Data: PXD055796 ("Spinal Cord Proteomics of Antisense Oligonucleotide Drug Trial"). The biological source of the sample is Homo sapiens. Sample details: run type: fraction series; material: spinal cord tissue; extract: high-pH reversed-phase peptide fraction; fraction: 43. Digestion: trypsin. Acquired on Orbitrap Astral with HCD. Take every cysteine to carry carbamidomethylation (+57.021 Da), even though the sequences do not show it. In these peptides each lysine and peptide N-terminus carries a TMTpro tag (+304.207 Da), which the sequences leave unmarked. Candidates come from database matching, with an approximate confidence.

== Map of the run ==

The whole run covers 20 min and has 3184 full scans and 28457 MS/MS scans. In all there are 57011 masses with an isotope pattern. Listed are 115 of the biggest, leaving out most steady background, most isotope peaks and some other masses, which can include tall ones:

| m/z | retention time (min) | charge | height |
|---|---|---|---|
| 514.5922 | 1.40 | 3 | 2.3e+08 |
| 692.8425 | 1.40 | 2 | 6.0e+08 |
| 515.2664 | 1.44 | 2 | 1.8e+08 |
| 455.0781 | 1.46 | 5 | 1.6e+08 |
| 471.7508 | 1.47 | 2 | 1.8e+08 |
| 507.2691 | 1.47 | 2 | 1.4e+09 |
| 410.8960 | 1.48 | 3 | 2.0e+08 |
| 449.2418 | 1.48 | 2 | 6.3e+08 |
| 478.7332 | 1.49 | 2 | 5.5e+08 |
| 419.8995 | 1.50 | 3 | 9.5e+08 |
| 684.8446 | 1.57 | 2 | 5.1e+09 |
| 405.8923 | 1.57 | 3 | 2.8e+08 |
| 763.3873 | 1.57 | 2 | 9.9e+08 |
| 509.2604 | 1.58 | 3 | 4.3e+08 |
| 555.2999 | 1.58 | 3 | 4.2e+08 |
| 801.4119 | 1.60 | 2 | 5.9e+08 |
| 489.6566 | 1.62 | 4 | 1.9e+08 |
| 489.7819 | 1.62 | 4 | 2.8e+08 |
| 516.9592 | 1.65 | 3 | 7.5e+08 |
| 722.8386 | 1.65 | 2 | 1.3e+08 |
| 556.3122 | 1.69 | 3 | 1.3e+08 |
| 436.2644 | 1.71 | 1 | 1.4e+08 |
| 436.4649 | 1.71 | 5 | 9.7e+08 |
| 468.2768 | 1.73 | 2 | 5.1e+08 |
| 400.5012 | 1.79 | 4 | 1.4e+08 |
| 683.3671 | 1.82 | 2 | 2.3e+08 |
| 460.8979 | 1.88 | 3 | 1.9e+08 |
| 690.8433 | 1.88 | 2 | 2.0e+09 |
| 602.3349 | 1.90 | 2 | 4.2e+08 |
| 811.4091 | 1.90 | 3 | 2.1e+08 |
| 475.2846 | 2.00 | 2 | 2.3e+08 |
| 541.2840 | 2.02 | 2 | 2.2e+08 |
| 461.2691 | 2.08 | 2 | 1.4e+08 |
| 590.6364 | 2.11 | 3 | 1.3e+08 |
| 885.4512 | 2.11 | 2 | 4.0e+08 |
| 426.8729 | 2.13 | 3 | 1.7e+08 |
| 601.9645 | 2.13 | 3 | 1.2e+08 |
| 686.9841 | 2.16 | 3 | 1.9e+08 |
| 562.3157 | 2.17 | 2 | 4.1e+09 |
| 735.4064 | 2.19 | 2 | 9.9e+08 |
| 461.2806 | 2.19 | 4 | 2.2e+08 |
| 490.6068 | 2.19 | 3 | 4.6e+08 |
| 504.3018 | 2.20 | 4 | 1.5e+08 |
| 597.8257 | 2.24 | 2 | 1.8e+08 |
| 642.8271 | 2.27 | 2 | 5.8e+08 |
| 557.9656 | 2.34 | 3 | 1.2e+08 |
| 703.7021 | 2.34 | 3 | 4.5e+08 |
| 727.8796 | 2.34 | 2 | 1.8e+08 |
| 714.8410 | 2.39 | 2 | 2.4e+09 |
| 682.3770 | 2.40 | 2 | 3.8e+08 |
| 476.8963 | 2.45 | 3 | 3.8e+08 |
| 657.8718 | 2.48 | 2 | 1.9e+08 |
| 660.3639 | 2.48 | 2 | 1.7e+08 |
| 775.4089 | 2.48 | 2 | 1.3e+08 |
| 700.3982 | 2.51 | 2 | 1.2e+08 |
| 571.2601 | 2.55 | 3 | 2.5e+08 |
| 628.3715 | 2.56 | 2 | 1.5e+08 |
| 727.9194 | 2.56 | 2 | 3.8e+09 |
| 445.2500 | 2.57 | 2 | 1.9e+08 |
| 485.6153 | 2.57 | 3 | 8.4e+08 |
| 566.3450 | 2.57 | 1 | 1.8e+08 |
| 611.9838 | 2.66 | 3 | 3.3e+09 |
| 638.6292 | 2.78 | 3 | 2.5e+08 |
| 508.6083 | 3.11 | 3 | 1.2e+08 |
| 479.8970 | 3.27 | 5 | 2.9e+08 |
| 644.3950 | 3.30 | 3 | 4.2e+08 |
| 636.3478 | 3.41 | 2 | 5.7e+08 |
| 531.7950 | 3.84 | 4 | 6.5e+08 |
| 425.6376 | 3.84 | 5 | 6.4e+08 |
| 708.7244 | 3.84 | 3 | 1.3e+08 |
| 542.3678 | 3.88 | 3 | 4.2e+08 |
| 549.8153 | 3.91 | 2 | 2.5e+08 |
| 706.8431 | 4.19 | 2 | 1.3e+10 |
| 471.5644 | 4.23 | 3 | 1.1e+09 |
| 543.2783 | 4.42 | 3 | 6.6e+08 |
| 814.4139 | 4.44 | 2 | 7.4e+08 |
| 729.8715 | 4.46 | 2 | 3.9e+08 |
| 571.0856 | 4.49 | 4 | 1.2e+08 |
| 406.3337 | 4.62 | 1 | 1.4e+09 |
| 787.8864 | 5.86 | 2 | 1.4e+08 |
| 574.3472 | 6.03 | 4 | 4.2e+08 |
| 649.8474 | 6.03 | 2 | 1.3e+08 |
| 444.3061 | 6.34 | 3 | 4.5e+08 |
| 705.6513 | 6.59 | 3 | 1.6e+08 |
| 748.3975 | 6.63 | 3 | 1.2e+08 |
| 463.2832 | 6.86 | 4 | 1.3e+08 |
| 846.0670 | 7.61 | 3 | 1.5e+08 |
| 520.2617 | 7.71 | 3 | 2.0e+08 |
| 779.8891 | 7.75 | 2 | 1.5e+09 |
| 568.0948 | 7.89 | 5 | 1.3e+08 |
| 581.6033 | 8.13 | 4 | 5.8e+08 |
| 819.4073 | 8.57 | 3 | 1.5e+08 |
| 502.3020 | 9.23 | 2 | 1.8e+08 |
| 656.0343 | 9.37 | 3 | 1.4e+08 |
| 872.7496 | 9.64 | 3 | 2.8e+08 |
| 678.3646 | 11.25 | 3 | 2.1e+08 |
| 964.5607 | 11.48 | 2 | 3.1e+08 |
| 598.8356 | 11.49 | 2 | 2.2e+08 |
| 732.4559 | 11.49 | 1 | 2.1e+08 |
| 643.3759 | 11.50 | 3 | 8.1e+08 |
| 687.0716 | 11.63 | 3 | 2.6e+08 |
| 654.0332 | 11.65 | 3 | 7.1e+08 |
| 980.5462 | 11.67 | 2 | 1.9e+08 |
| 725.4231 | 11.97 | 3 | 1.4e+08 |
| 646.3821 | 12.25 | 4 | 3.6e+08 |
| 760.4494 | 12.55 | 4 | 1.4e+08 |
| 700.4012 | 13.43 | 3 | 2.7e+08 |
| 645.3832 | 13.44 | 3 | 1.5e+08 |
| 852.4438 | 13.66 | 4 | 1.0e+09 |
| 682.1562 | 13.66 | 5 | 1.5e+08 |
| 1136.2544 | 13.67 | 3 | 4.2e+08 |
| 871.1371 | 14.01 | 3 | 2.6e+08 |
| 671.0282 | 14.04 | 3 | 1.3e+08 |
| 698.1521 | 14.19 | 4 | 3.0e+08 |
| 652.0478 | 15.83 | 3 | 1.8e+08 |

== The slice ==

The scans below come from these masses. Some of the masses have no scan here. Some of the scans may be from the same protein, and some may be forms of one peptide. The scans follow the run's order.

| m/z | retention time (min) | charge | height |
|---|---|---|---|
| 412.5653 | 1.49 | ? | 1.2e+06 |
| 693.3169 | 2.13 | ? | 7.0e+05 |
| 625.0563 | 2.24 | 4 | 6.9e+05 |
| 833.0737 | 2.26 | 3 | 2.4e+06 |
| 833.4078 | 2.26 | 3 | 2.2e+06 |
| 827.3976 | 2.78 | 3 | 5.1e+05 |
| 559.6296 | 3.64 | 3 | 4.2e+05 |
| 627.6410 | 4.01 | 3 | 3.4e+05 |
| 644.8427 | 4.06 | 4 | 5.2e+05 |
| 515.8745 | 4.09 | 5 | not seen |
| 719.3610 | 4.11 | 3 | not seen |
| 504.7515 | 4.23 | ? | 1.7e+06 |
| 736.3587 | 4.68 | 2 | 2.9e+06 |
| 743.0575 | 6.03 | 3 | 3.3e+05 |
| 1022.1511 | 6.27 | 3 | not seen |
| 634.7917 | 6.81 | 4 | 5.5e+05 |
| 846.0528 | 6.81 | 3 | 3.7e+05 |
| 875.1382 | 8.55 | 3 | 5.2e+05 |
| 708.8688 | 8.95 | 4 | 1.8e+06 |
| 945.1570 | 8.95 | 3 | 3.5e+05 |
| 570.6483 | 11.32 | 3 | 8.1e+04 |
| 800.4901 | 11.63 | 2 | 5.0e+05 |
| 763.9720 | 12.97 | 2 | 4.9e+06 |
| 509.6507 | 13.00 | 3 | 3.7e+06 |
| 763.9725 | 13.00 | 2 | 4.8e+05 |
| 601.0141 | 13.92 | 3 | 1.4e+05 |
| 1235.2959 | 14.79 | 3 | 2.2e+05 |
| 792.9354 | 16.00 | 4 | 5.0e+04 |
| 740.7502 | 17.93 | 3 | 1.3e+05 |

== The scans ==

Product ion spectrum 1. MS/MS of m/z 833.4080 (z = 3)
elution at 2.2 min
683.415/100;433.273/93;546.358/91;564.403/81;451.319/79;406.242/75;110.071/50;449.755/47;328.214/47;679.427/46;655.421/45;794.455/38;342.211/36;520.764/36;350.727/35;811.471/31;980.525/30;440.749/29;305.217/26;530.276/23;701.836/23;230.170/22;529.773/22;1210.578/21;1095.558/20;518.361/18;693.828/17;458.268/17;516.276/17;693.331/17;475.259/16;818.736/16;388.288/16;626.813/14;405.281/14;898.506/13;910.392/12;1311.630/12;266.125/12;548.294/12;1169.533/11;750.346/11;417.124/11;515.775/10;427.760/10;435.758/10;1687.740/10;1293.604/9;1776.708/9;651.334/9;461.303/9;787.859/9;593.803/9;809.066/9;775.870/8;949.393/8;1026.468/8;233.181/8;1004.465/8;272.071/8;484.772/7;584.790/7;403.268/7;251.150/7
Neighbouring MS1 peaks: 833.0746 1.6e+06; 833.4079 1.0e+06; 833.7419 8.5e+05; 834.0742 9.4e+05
Explained peaks: immonium H 110.071, int LH 251.150, int HQ 266.125, tag ion 305.217, b3^2 342.211, a1 405.281, b4^2 406.242, int DDGE 417.124, b1 433.273, b5-H2O^2 440.749, b5^2 449.755, y1 451.319, a2 518.361, b6-H2O^2 520.764, b6^2 529.773, b6^2 iso1 530.276, b2 546.358, y2 564.403, b7-H2O^2 584.790, b7^2 593.803, a3 655.421, y3 679.427, b3 683.415, b9-NH3^2 693.331, b9-NH3^2 iso1 693.828, b9^2 701.836, b10-H2O^2 750.346, b11^2 787.859, y4 794.455, b4 811.471, b5 898.506, y6 980.525, y7 1095.558, y8 1210.578, y9-H2O 1293.604, y9 1311.630
Proposed sequence: QLHQSCQTDDGEDDLK isolated at M+1 (0.99)

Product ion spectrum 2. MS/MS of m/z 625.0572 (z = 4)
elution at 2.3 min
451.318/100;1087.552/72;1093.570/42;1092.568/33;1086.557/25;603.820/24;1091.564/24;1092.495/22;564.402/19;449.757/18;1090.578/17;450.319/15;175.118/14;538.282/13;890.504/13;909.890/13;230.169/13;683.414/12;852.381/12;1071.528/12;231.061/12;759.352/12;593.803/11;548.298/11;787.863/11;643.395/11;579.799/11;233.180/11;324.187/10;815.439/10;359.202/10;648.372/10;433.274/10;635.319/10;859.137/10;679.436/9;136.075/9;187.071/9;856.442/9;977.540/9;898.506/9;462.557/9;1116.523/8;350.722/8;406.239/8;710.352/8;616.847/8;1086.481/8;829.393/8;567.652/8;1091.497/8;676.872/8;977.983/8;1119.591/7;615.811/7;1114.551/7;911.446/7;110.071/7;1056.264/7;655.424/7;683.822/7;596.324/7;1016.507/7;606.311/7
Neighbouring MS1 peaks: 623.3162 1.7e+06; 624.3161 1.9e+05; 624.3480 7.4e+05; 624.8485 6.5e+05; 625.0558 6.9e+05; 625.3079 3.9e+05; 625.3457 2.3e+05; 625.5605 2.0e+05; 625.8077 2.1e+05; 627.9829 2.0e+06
Explained peaks: immonium H 110.071, b4^2 406.239, b1 433.274, b5^2 449.757, y1 451.318, y2 564.402, b7^2 593.803, b8-H2O^2 635.319, a3 655.424, y3 679.436, b3 683.414, b10^2 759.352, b11^2 787.863, b12^2 852.381, b5 898.506, b13^2 909.890
Proposed sequence: QLHQSCQTDDGEDDLK (0.99)

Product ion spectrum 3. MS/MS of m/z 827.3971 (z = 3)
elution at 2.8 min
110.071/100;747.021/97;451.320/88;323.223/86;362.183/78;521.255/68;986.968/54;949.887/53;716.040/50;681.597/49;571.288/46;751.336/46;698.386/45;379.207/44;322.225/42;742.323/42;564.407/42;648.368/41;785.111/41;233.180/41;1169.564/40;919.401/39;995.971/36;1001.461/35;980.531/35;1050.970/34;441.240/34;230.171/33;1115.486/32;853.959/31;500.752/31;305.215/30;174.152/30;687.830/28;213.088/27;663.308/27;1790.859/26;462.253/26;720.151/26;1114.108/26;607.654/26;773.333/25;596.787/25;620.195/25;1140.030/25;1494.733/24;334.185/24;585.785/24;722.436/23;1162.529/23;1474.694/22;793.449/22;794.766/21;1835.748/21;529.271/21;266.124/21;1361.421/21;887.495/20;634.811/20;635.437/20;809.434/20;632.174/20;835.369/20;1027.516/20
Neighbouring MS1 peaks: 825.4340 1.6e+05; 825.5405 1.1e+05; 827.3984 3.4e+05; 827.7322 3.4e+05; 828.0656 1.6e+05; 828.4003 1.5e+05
Explained peaks: immonium H 110.071, tag ion 305.215, int LHQ 379.207, b5^2 441.240, y1 451.320, y5^2 462.253, b6^2 521.255, y2 564.407, y8-H2O^2 596.787, b3-H2O 648.368, b10-NH3^2 742.323, b12-NH3^2 835.369, b14-H2O^2 949.887, y6 980.531, b7 1169.564
Proposed sequence: Q(-nh3)LHQSCQTDDGEDDLK (0.20); else QLHQ(-nh3)SCQTDDGEDDLK (0.20)

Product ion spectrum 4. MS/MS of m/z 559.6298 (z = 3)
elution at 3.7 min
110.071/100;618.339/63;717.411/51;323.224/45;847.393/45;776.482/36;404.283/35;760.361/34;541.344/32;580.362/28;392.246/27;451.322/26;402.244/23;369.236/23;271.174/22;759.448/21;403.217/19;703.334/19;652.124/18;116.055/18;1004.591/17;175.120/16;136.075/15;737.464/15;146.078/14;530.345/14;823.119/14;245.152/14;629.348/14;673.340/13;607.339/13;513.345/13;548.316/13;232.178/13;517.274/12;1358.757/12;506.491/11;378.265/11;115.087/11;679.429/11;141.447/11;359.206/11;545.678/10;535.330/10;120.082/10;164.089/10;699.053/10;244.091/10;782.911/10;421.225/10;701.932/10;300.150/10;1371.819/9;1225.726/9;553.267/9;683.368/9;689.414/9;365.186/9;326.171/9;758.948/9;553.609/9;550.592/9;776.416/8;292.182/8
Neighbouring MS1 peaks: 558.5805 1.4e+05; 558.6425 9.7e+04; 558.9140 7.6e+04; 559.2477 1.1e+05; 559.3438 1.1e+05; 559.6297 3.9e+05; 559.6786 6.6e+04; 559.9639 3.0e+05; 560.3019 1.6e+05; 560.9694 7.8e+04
Explained peaks: y1 175.120, int GGE 244.091, int PEV 326.171, b1 392.246, y4 402.244, y5 517.274, b3 618.339, a4 689.414, y7 703.334, b4 717.411, y8 760.361, y9 847.393
Proposed sequence: SPEVLSGGEDGAVR (0.99)

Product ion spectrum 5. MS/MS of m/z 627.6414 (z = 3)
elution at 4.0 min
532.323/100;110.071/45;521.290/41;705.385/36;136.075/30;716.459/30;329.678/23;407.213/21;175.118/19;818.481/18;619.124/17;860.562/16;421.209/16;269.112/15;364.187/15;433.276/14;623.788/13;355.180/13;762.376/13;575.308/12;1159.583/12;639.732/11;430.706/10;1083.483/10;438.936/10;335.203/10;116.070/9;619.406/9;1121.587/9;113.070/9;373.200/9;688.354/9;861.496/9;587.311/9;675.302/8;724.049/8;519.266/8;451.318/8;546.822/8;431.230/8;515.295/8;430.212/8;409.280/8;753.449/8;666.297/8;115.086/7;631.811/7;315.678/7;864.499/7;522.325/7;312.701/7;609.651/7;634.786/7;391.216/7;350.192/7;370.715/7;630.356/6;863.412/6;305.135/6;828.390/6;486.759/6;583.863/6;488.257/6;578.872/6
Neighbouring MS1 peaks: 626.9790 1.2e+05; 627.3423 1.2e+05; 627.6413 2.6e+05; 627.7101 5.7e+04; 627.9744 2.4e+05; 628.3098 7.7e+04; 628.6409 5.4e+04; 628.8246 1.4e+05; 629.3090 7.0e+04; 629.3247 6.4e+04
Explained peaks: immonium H 110.071, y1 175.118, b3^2 329.678, b4-H2O^2 364.187, b4^2 373.200, b5-H2O^2 421.209, b5^2 430.212, b6^2 486.759, y4-NH3 515.295, b2 521.290, y4 532.323, a3 630.356, b9-H2O^2 666.297, b9^2 675.302, y6 762.376
Proposed sequence: TN(deam)HSNIM(ox)DDPFIR (0.98)

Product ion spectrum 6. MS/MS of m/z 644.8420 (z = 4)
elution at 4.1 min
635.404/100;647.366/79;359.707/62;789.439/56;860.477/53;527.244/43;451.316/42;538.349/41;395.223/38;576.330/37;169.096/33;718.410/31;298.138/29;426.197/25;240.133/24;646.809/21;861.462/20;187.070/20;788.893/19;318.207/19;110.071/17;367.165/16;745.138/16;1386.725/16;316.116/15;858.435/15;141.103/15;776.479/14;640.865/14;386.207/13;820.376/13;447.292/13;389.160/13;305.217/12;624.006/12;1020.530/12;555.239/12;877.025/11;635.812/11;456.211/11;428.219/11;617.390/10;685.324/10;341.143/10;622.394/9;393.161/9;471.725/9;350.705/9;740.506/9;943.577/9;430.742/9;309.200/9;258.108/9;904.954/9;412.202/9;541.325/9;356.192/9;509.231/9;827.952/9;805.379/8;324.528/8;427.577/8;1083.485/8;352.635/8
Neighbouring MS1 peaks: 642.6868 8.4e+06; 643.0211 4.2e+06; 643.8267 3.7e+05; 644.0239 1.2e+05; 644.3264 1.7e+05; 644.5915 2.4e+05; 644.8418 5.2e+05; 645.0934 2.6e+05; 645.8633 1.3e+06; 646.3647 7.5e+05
Explained peaks: int AP-CO 141.103, int AP 169.096, int GE 187.070, int AAP 240.133, int AGE 258.108, int PAE 298.138, y3-H2O^2 309.200, int GEE 316.116, y3^2 318.207, int PAAGE 426.197, b2 447.292, y1 451.316, int PAESA 456.211, int PAESAA 527.244, y2 538.349, int PAAGEE 555.239, b3 576.330, y3-H2O 617.390, y3 635.404, b4 647.366, b5 718.410, b6 789.439, y15^2 858.435, b7 860.477, b13 1386.725
Proposed sequence: AAEAAAAPAESAAPAAGEEPSK isolated at M+1 (0.90)

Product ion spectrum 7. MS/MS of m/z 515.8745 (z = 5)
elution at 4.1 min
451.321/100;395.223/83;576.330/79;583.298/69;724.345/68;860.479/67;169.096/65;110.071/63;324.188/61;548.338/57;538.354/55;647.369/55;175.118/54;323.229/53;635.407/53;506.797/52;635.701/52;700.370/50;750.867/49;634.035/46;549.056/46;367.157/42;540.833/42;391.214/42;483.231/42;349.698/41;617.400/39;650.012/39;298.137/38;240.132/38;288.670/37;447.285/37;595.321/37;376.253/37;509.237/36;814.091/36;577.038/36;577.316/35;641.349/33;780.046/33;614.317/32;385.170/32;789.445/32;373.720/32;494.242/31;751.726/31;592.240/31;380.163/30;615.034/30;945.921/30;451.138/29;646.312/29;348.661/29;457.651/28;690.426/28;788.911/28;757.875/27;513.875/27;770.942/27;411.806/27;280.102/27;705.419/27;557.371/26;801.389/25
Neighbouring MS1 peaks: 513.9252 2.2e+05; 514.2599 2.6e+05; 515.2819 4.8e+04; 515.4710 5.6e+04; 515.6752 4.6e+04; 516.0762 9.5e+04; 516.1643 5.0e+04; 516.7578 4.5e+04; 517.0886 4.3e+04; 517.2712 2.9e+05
Explained peaks: int AAP 240.132, y4-H2O^2 373.720, b1 376.253, int PAES 385.170, b2 447.285, y1 451.321, y2 538.354, a3 548.338, b3 576.330, y9^2 595.321, y3-H2O 617.400, y3 635.407, b4 647.369, b6 789.445, b7 860.479
Proposed sequence: AAEAAAAPAESAAPAAGEEPSK (0.90)

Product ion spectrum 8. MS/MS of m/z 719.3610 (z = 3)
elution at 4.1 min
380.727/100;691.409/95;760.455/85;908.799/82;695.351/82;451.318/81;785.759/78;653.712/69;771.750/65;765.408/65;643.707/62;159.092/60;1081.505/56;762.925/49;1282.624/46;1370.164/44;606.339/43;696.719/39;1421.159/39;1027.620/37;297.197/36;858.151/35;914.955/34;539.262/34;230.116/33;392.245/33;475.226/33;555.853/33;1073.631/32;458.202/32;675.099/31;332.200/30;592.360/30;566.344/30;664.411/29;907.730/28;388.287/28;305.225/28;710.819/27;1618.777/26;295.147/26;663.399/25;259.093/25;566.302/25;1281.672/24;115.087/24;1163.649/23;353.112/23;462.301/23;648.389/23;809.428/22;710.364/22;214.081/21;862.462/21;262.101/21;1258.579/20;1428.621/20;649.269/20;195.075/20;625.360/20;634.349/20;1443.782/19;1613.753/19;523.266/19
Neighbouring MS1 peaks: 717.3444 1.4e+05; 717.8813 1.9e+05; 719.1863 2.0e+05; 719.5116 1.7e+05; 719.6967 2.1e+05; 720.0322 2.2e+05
Explained peaks: immonium W 159.092, y3^2 332.200, y4^2 380.727, b1 392.245, y1 451.318, b6-NH3^2 475.226, b3 566.302, y2 566.344, y3 663.399, b4 695.351, y4 760.455, b7 1081.505
Proposed sequence: SSSER(cit)NDWEPPDK (0.80); else SSSERN(deam)DWEPPDK (0.10)

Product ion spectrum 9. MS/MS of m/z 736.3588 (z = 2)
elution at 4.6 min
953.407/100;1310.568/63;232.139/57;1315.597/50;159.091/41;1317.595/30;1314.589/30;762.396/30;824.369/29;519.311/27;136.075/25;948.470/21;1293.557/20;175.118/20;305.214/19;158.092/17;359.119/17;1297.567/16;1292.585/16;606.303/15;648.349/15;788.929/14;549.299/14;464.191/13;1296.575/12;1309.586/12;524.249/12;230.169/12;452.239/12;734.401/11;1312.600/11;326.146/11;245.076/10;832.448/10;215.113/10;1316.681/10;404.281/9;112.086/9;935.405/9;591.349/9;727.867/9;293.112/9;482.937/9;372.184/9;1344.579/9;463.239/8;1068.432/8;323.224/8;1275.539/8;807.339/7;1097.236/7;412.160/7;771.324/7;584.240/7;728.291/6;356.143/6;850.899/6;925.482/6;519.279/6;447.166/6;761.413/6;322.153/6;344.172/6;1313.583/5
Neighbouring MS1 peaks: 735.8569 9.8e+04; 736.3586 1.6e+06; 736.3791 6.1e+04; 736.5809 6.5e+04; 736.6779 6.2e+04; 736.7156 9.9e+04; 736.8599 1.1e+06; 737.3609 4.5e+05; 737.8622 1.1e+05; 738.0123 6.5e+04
Explained peaks: immonium R-NH3 112.086, immonium Y 136.075, y1-NH3 158.092, immonium W 159.091, y1 175.118, y2-NH3 215.113, y2 232.139, int DE 245.076, int YE 293.112, tag ion 305.214, int DEN 359.119, b1 404.281, int NWY 464.191, b2 519.311, y4 524.249, b3 648.349, a4 734.401, b4 762.396, y6-NH3 807.339, y6 824.369, y7-H2O 935.405, b5 948.470, y7 953.407, y8 1068.432
Proposed sequence: VDENWYEGR (0.99)

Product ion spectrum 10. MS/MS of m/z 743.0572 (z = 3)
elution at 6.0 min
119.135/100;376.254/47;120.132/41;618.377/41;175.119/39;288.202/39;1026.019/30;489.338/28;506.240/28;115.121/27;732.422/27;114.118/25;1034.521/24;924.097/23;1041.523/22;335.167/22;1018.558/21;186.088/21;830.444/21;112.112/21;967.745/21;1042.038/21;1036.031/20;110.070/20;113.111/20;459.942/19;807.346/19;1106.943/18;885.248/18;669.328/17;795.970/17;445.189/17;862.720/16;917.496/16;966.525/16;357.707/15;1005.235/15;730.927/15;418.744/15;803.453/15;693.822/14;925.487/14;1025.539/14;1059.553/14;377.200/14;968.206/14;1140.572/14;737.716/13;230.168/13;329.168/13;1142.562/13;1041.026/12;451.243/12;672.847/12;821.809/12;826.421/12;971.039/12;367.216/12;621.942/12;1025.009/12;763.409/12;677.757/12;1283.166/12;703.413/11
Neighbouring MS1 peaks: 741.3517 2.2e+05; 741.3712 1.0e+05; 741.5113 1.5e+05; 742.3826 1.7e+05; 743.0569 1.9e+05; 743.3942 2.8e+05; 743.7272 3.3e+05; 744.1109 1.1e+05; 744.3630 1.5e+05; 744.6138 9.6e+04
Explained peaks: immonium H 110.070, y1 175.119, y2 288.202, y5^2 335.167, b1 376.254, b2 489.338, b3 618.377, y5 669.328, b4 732.422, b5 803.453, b6 917.496, y10 1140.572
Proposed sequence: ALENANAVSEGVVHEDLR (0.99)

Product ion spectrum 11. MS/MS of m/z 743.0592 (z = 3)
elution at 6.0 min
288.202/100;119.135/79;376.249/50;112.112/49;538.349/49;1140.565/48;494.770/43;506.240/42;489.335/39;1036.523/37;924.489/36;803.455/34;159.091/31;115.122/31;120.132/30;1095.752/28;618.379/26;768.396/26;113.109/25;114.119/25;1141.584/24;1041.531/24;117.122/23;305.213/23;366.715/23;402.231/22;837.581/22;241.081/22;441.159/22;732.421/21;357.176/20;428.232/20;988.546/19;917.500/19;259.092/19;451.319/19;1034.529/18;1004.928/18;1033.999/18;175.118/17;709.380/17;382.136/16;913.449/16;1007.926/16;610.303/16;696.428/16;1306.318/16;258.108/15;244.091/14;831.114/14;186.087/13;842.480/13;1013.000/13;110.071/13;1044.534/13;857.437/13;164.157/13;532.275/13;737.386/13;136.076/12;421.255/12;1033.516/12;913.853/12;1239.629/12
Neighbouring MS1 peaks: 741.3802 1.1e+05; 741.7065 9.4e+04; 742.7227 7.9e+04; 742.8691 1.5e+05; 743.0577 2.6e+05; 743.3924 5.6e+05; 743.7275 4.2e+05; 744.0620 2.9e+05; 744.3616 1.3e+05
Same precursor as scan 10 and at about the same time. Shared peaks include scan 10's b2, b3, b4, b5, b6, y1, y2 and y10.
Explained peaks: immonium H 110.071, y1 175.118, y2 288.202, tag ion 305.213, int LEN 357.176, b1 376.249, int HED 382.136, b2 489.335, y4 532.275, b3 618.379, b4 732.421, prec-NH3^3 737.386, y6 768.396, b5 803.455, b6 917.500, y8 924.489, b7 988.546, y10 1140.565, y11 1239.629
Proposed sequence: ALENANAVSEGVVHEDLR (0.99)

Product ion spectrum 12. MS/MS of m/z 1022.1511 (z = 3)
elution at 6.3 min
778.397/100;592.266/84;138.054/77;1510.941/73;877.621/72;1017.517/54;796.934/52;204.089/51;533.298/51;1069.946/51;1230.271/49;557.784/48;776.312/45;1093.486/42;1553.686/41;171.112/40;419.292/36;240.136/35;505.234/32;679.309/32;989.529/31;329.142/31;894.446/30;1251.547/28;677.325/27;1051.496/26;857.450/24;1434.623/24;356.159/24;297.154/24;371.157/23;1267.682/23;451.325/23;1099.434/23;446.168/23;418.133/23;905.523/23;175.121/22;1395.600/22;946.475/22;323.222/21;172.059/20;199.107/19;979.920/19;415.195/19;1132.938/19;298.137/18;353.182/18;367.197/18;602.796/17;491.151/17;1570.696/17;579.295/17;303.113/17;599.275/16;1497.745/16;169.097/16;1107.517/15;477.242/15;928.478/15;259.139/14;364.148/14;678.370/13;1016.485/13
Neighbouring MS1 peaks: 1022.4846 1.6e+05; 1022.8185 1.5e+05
Explained peaks: y1 175.121, int PAGA 297.154, int APTP 367.197, int WLD 415.195, y4 505.234, y5 592.266, y6 679.309, y7-H2O 776.312, b4 778.397, b6-H2O 928.478, b6 946.475, prec-NH3^3 1016.485, b7 1017.517, y9 1093.486, y11 1251.547, y13 1395.600, y14-H2O 1434.623, y15 1553.686
Proposed sequence: NEETPAAPTPAGATGGSSAWLDSSSENR (0.90)

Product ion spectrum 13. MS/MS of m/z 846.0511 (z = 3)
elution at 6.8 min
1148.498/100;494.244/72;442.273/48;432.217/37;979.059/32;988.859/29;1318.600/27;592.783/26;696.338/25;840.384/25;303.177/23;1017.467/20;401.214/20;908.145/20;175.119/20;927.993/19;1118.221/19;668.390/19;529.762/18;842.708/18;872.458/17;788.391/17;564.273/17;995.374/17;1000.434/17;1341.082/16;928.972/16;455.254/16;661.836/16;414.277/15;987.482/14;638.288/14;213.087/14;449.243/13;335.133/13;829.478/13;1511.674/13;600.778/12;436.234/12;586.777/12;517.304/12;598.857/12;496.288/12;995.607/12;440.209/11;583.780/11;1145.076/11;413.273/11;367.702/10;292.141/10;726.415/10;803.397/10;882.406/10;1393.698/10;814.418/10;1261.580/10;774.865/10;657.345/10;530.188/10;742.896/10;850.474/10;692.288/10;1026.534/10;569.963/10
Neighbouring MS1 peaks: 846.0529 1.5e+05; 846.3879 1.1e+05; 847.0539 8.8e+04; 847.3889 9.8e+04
Explained peaks: y1 175.119, int PD 213.087, y2 303.177, b4^2 401.214, a1 414.277, y3 432.217, b1 442.273, b6^2 494.244, b7^2 529.762, b8-H2O^2 600.778, b9^2 638.288, y6 788.391, prec-NH3^3 840.384, b5 872.458, b6 987.482, y8-NH3 1000.434, y8 1017.467, y9 1148.498, y10 1261.580, y11 1318.600
Proposed sequence: HPDFADACGLMNN(deam)NIEEQR (0.85); else HPDFADACGLMN(deam)NNIEEQR (0.10)

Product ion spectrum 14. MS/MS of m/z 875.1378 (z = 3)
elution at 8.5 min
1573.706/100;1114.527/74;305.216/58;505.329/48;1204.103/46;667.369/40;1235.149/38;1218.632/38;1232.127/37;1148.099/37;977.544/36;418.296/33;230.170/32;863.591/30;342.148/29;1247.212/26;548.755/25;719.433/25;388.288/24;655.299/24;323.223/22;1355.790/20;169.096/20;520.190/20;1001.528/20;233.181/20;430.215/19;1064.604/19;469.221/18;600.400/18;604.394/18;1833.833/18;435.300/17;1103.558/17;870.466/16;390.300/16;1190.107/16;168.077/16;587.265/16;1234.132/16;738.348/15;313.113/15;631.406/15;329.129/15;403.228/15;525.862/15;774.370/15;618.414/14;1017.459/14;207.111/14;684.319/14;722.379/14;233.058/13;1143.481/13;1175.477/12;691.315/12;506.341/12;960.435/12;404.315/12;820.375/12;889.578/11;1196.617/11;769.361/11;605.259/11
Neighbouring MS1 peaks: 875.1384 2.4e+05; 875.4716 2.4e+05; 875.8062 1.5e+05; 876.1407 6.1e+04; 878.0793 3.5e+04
Explained peaks: tag ion 305.216, a1 390.300, b1 418.296, int PGWQ 469.221, b2 505.329, b4^2 525.862, b3-H2O 600.400, b3 618.414, int KPT 631.406, y6 774.370, y7 960.435, y8 1017.459, y16^2 1103.558, y9 1114.527, y13 1573.706
Proposed sequence: ISIKPTCTPGWQGWNNR (0.99)

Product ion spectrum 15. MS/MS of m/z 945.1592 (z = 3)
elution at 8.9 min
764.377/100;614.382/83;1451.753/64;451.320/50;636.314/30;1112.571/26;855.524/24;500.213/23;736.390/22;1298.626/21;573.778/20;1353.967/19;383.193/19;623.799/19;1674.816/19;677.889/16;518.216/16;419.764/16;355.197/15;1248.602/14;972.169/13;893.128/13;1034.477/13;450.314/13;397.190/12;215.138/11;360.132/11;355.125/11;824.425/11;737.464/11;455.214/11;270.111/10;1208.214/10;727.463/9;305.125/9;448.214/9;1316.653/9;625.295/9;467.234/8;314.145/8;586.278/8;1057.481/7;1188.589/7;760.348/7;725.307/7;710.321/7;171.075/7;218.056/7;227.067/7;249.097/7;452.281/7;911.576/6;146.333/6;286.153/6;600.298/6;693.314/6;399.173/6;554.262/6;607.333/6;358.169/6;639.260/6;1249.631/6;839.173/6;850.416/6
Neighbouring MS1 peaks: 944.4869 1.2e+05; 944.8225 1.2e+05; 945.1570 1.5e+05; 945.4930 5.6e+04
Explained peaks: int PGDL 383.193, y1 451.320, y2 614.382, b3 636.314, y3 727.463, b5 764.377, y4 855.524
Proposed sequence: ESDGAPGDLTSLENERQIYK isolated at M+3 (0.50); else ESDGAPGDLTSLEN(deam)ERQIYK isolated at M+2 (0.30)

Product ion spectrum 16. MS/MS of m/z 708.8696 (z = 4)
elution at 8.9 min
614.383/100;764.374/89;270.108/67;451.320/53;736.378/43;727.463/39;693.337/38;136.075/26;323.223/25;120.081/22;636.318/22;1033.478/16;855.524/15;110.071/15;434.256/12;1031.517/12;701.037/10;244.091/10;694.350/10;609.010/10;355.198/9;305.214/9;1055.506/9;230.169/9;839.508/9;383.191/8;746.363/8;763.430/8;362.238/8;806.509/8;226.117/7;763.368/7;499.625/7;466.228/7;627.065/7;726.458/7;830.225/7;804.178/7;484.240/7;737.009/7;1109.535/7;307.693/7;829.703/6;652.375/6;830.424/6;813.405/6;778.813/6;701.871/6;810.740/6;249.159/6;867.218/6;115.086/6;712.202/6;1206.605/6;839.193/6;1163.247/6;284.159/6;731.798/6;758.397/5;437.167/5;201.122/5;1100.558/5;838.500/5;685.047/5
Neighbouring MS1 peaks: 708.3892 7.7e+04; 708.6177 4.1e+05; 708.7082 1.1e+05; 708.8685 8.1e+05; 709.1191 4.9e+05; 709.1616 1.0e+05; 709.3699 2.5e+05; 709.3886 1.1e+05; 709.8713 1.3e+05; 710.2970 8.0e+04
Explained peaks: immonium Y 136.075, int SL 201.122, int GAP 226.117, int DGA 244.091, int PGD 270.108, tag ion 305.214, y2^2 307.693, int PGDL 383.191, b1 434.256, y1 451.320, int PGDLT 484.240, y2 614.383, b3 636.318, b4 693.337, y3 727.463, a5 736.378, b5-H2O 746.363, b5 764.374, y4-NH3 838.500, y4-NH3 iso1 839.508, y4 855.524, b8 1033.478, b18^2 1109.535
Proposed sequence: ESDGAPGDLTSLEN(deam)ERQIYK isolated at M+1 (0.75); else ESDGAPGDLTSLENERQIYK isolated at M+2 (0.10)

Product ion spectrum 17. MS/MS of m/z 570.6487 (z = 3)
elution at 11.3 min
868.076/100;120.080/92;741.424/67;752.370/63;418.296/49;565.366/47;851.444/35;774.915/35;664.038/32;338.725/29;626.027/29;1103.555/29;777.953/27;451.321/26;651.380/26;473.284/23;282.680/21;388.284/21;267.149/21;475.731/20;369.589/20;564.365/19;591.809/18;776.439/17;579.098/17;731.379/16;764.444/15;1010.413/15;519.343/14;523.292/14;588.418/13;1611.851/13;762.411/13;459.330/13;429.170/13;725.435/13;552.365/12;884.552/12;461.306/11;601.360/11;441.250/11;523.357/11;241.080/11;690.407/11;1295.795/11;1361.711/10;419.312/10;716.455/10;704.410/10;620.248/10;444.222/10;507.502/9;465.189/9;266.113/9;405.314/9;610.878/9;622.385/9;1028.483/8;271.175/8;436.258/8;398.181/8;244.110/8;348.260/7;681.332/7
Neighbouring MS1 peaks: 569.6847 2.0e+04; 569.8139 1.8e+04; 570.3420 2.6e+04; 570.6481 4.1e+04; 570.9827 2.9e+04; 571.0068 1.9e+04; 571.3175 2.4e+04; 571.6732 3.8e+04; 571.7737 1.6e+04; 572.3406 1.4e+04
Explained peaks: immonium F 120.080, b1 436.258, y1 451.321, y2 565.366, b4 681.332, b5 752.370, b6 851.444
Proposed sequence: MGMGAVFFNK (0.80)

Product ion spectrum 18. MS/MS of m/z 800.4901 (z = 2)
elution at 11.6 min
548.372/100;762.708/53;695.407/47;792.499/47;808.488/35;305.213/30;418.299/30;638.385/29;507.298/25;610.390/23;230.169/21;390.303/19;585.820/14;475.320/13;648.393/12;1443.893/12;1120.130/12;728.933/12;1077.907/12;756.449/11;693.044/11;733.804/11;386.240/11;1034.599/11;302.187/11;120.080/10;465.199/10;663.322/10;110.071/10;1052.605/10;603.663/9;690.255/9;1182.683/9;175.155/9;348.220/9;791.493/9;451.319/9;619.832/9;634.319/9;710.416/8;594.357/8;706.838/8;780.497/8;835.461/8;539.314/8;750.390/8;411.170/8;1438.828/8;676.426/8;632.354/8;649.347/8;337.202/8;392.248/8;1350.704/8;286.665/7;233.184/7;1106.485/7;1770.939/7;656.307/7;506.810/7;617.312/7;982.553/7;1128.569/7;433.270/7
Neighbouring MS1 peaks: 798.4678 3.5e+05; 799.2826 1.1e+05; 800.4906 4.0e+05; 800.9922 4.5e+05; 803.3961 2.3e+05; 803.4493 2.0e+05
Explained peaks: immonium F 120.080, tag ion 305.213, a1 390.303, b1 418.299, y1 451.319, b2 475.320, y2 548.372, a3 610.390, b3 638.385, b4 695.407, a5 780.497, prec-H2O^2 791.493, y4 792.499, b5 808.488, b7-H2O 1034.599, b7 1052.605, y8 1182.683
Proposed sequence: IGYGLPFPK (0.99)

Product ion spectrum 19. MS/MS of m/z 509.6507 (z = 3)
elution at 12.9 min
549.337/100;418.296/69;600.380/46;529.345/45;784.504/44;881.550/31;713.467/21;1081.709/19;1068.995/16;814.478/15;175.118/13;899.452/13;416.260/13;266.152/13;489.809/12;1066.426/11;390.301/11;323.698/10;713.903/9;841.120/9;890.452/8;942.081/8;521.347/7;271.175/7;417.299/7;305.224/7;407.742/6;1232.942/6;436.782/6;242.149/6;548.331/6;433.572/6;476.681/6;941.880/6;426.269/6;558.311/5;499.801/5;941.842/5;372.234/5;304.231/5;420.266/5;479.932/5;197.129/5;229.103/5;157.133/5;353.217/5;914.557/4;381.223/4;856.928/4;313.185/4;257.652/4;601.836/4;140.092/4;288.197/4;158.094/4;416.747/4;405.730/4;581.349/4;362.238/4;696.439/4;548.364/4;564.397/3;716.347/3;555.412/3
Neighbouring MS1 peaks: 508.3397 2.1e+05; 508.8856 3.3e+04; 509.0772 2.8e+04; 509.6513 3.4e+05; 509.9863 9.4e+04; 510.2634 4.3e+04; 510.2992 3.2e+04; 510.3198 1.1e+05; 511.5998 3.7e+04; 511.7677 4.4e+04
Explained peaks: y1-NH3 158.094, y1 175.118, int LQ 242.149, y2-NH3 271.175, int ALQ 313.185, int PALA 353.217, a1 390.301, y3 416.260, b1 418.296, int LALQ 426.269, y9^2 489.809, a2 521.347, y4 529.345, b2 549.337, y5 600.380, y6-NH3 696.439, y6 713.467, y7 784.504, b5 814.478, y8 881.550
Proposed sequence: IMPPALALQLR (0.99)

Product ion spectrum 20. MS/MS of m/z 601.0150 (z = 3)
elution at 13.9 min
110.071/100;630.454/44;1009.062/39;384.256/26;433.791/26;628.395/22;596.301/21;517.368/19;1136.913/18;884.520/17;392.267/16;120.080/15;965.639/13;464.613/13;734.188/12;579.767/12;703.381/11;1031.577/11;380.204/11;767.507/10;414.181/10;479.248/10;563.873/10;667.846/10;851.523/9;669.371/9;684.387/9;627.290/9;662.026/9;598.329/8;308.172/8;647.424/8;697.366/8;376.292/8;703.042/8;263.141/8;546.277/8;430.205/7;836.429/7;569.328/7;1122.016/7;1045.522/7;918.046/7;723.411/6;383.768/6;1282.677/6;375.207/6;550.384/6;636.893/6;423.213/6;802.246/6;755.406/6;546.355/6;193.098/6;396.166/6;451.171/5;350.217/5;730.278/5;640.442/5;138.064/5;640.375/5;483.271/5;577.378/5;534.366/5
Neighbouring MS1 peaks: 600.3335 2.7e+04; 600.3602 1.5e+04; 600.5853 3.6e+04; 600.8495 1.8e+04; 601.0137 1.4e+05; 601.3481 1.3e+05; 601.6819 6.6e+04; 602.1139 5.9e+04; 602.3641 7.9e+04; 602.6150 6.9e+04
Explained peaks: immonium H 110.071, immonium F 120.080, int HAV 308.172, int LHV 350.217, a1 376.292, b4^2 384.256, int FEH-H2O 396.166, int FEH 414.181, b5^2 433.791, b2 517.368, y5 546.277, b7^2 563.873, b8^2 628.395, b3 630.454, b4 767.507
Proposed sequence: VLLHVLFEHAVGY (0.90)

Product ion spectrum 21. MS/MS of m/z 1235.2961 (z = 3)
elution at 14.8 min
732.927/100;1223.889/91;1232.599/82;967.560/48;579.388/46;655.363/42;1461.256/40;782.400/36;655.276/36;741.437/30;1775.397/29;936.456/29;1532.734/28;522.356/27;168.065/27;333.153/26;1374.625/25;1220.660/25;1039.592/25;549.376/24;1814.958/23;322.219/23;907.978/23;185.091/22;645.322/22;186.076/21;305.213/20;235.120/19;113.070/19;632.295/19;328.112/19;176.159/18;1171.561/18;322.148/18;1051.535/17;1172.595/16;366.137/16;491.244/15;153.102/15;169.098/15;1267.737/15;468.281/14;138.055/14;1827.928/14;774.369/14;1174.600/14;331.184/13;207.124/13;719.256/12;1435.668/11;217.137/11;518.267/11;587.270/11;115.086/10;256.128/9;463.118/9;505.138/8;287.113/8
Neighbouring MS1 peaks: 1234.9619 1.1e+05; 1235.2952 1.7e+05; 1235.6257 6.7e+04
Explained peaks: tag ion 305.213, y2 579.388, b4 782.400, y13^2 907.978, y5 967.560, b9 1435.668, y23^2 1461.256, y13 1814.958
Proposed sequence: SNFEPFFMMIATPAPHSPWTAAPQYQK isolated at M+1 (0.60)

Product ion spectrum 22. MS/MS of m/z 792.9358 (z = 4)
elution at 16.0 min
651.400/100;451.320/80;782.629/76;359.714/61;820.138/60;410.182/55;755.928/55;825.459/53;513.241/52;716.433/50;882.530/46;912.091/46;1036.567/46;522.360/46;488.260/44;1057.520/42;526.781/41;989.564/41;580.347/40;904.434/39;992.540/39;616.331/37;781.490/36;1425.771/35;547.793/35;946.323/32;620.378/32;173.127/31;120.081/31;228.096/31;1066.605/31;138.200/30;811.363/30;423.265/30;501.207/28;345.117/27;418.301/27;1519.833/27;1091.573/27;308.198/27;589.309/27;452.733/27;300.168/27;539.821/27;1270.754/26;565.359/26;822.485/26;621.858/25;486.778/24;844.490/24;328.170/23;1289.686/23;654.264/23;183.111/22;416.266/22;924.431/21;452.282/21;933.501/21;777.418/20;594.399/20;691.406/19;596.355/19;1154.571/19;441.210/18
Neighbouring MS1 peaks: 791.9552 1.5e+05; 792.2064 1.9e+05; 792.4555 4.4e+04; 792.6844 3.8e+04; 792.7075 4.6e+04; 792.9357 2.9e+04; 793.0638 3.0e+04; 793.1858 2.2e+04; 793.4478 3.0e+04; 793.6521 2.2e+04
Explained peaks: immonium F 120.081, y1 451.320, b1 452.282, y2 522.360, b2 565.359, y3 651.400, y5 825.459, b7 992.540
Proposed sequence: FLAAGNNYGQIAIFSLSSALSSEAK isolated at M+1 (0.90)

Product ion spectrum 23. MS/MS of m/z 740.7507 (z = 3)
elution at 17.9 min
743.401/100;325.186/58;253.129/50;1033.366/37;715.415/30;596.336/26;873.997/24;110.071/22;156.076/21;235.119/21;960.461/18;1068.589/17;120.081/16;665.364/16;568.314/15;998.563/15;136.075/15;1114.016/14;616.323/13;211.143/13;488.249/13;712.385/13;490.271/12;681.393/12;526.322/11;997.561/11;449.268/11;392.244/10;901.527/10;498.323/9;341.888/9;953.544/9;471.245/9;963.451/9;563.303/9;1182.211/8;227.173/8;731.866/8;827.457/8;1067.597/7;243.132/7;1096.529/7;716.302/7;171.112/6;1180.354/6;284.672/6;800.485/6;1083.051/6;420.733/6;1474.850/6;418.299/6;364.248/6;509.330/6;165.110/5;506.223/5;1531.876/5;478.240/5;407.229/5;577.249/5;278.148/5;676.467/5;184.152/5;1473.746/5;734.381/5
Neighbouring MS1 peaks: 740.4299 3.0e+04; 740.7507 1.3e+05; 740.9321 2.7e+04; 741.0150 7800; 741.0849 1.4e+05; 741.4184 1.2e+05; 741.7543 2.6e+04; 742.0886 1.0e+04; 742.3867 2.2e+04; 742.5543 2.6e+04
Explained peaks: immonium H 110.071, immonium F 120.081, immonium Y 136.075, y1 156.076, y2-H2O 235.119, y2 253.129, int PIN 325.186, a1 364.248, b1 392.244, b2 449.268, int PINY 488.249, int NYVE 506.223, b3 596.336, b4 743.401, b6 953.544, b7 1067.597
Proposed sequence: SGFFPINYVEILVALPH (0.99)

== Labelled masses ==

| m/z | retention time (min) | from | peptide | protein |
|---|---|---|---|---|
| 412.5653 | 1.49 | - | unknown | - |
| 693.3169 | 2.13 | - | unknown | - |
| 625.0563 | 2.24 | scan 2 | QLHQSCQTDDGEDDLK | COPS2 |
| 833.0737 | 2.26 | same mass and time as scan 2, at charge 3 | QLHQSCQTDDGEDDLK | COPS2 |
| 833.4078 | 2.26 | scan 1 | QLHQSCQTDDGEDDLK isolated at M+1 | COPS2 |
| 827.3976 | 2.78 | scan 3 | Q(-nh3)LHQSCQTDDGEDDLK (only a guess) | COPS2, if the peptide is right |
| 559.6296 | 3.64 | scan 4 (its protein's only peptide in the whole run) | SPEVLSGGEDGAVR | THOC6 (rests on one peptide) |
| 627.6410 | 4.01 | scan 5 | TN(deam)HSNIM(ox)DDPFIR | COPS2 |
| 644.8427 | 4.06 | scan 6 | AAEAAAAPAESAAPAAGEEPSK isolated at M+1 | BASP1 |
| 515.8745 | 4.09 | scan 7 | AAEAAAAPAESAAPAAGEEPSK | BASP1 |
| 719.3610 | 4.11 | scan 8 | SSSER(cit)NDWEPPDK (site uncertain) | SORBS1 |
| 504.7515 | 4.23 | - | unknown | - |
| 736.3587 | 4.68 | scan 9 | VDENWYEGR | SORBS1 |
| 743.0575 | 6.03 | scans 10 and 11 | ALENANAVSEGVVHEDLR | NOP56 |
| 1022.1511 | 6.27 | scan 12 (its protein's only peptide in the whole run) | NEETPAAPTPAGATGGSSAWLDSSSENR | MAVS (rests on one peptide) |
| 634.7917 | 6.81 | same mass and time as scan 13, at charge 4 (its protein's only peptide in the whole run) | HPDFADACGLMNN(deam)NIEEQR (site uncertain) | DNM1L (rests on one peptide) |
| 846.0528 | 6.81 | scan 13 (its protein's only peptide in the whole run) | HPDFADACGLMNN(deam)NIEEQR (site uncertain) | DNM1L (rests on one peptide) |
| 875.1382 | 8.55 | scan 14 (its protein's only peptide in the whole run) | ISIKPTCTPGWQGWNNR | CLSTN1 (rests on one peptide) |
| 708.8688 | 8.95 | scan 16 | ESDGAPGDLTSLEN(deam)ERQIYK isolated at M+1 (uncertain) | SORBS1 |
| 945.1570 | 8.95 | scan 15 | ESDGAPGDLTSLENERQIYK isolated at M+3 (uncertain) | SORBS1, if the peptide is right |
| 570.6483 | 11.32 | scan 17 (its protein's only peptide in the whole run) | MGMGAVFFNK (uncertain) | ALDH1L2, if the peptide is right (rests on one peptide) |
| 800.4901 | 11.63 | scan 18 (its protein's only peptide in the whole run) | IGYGLPFPK | DNAJB4 (rests on one peptide) |
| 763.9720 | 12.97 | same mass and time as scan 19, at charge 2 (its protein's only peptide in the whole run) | IMPPALALQLR | SRPX (rests on one peptide) |
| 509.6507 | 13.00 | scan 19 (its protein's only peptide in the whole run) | IMPPALALQLR | SRPX (rests on one peptide) |
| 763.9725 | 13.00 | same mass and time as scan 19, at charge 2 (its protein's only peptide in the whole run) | IMPPALALQLR | SRPX (rests on one peptide) |
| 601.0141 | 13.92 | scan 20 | VLLHVLFEHAVGY | NOP56 |
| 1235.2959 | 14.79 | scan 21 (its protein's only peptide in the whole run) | SNFEPFFMMIATPAPHSPWTAAPQYQK isolated at M+1 (uncertain) | GNS, if the peptide is right (rests on one peptide) |
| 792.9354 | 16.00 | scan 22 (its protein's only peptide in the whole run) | FLAAGNNYGQIAIFSLSSALSSEAK isolated at M+1 | THOC6 (rests on one peptide) |
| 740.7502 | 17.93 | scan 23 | SGFFPINYVEILVALPH | SH3GL2 |

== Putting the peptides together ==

- Scans 1, 2 and 5: 2 peptides of COP9 signalosome complex subunit 2 (COPS2, P61201). These scans cover residues 174-189 and 332-344 of its 443 residues. Scan 3 may belong here too.
- Scans 4 and 22: 2 peptides of THO complex subunit 6 (THOC6, Q86W42). These scans cover residues 38-62 and 180-193 of its 341 residues.
- Scans 8, 9 and 16: 3 peptides of Sorbin and SH3 domain-containing protein 1 (SORBS1, Q9BX66). These scans cover residues 509-521, 664-683 and 900-908 of its 1292 residues. Scan 15 may belong here too.
- Scans 10, 11 and 20: 2 peptides of Nucleolar protein 56 (NOP56, O00567). These scans cover residues 2-14 and 60-77 of its 594 residues.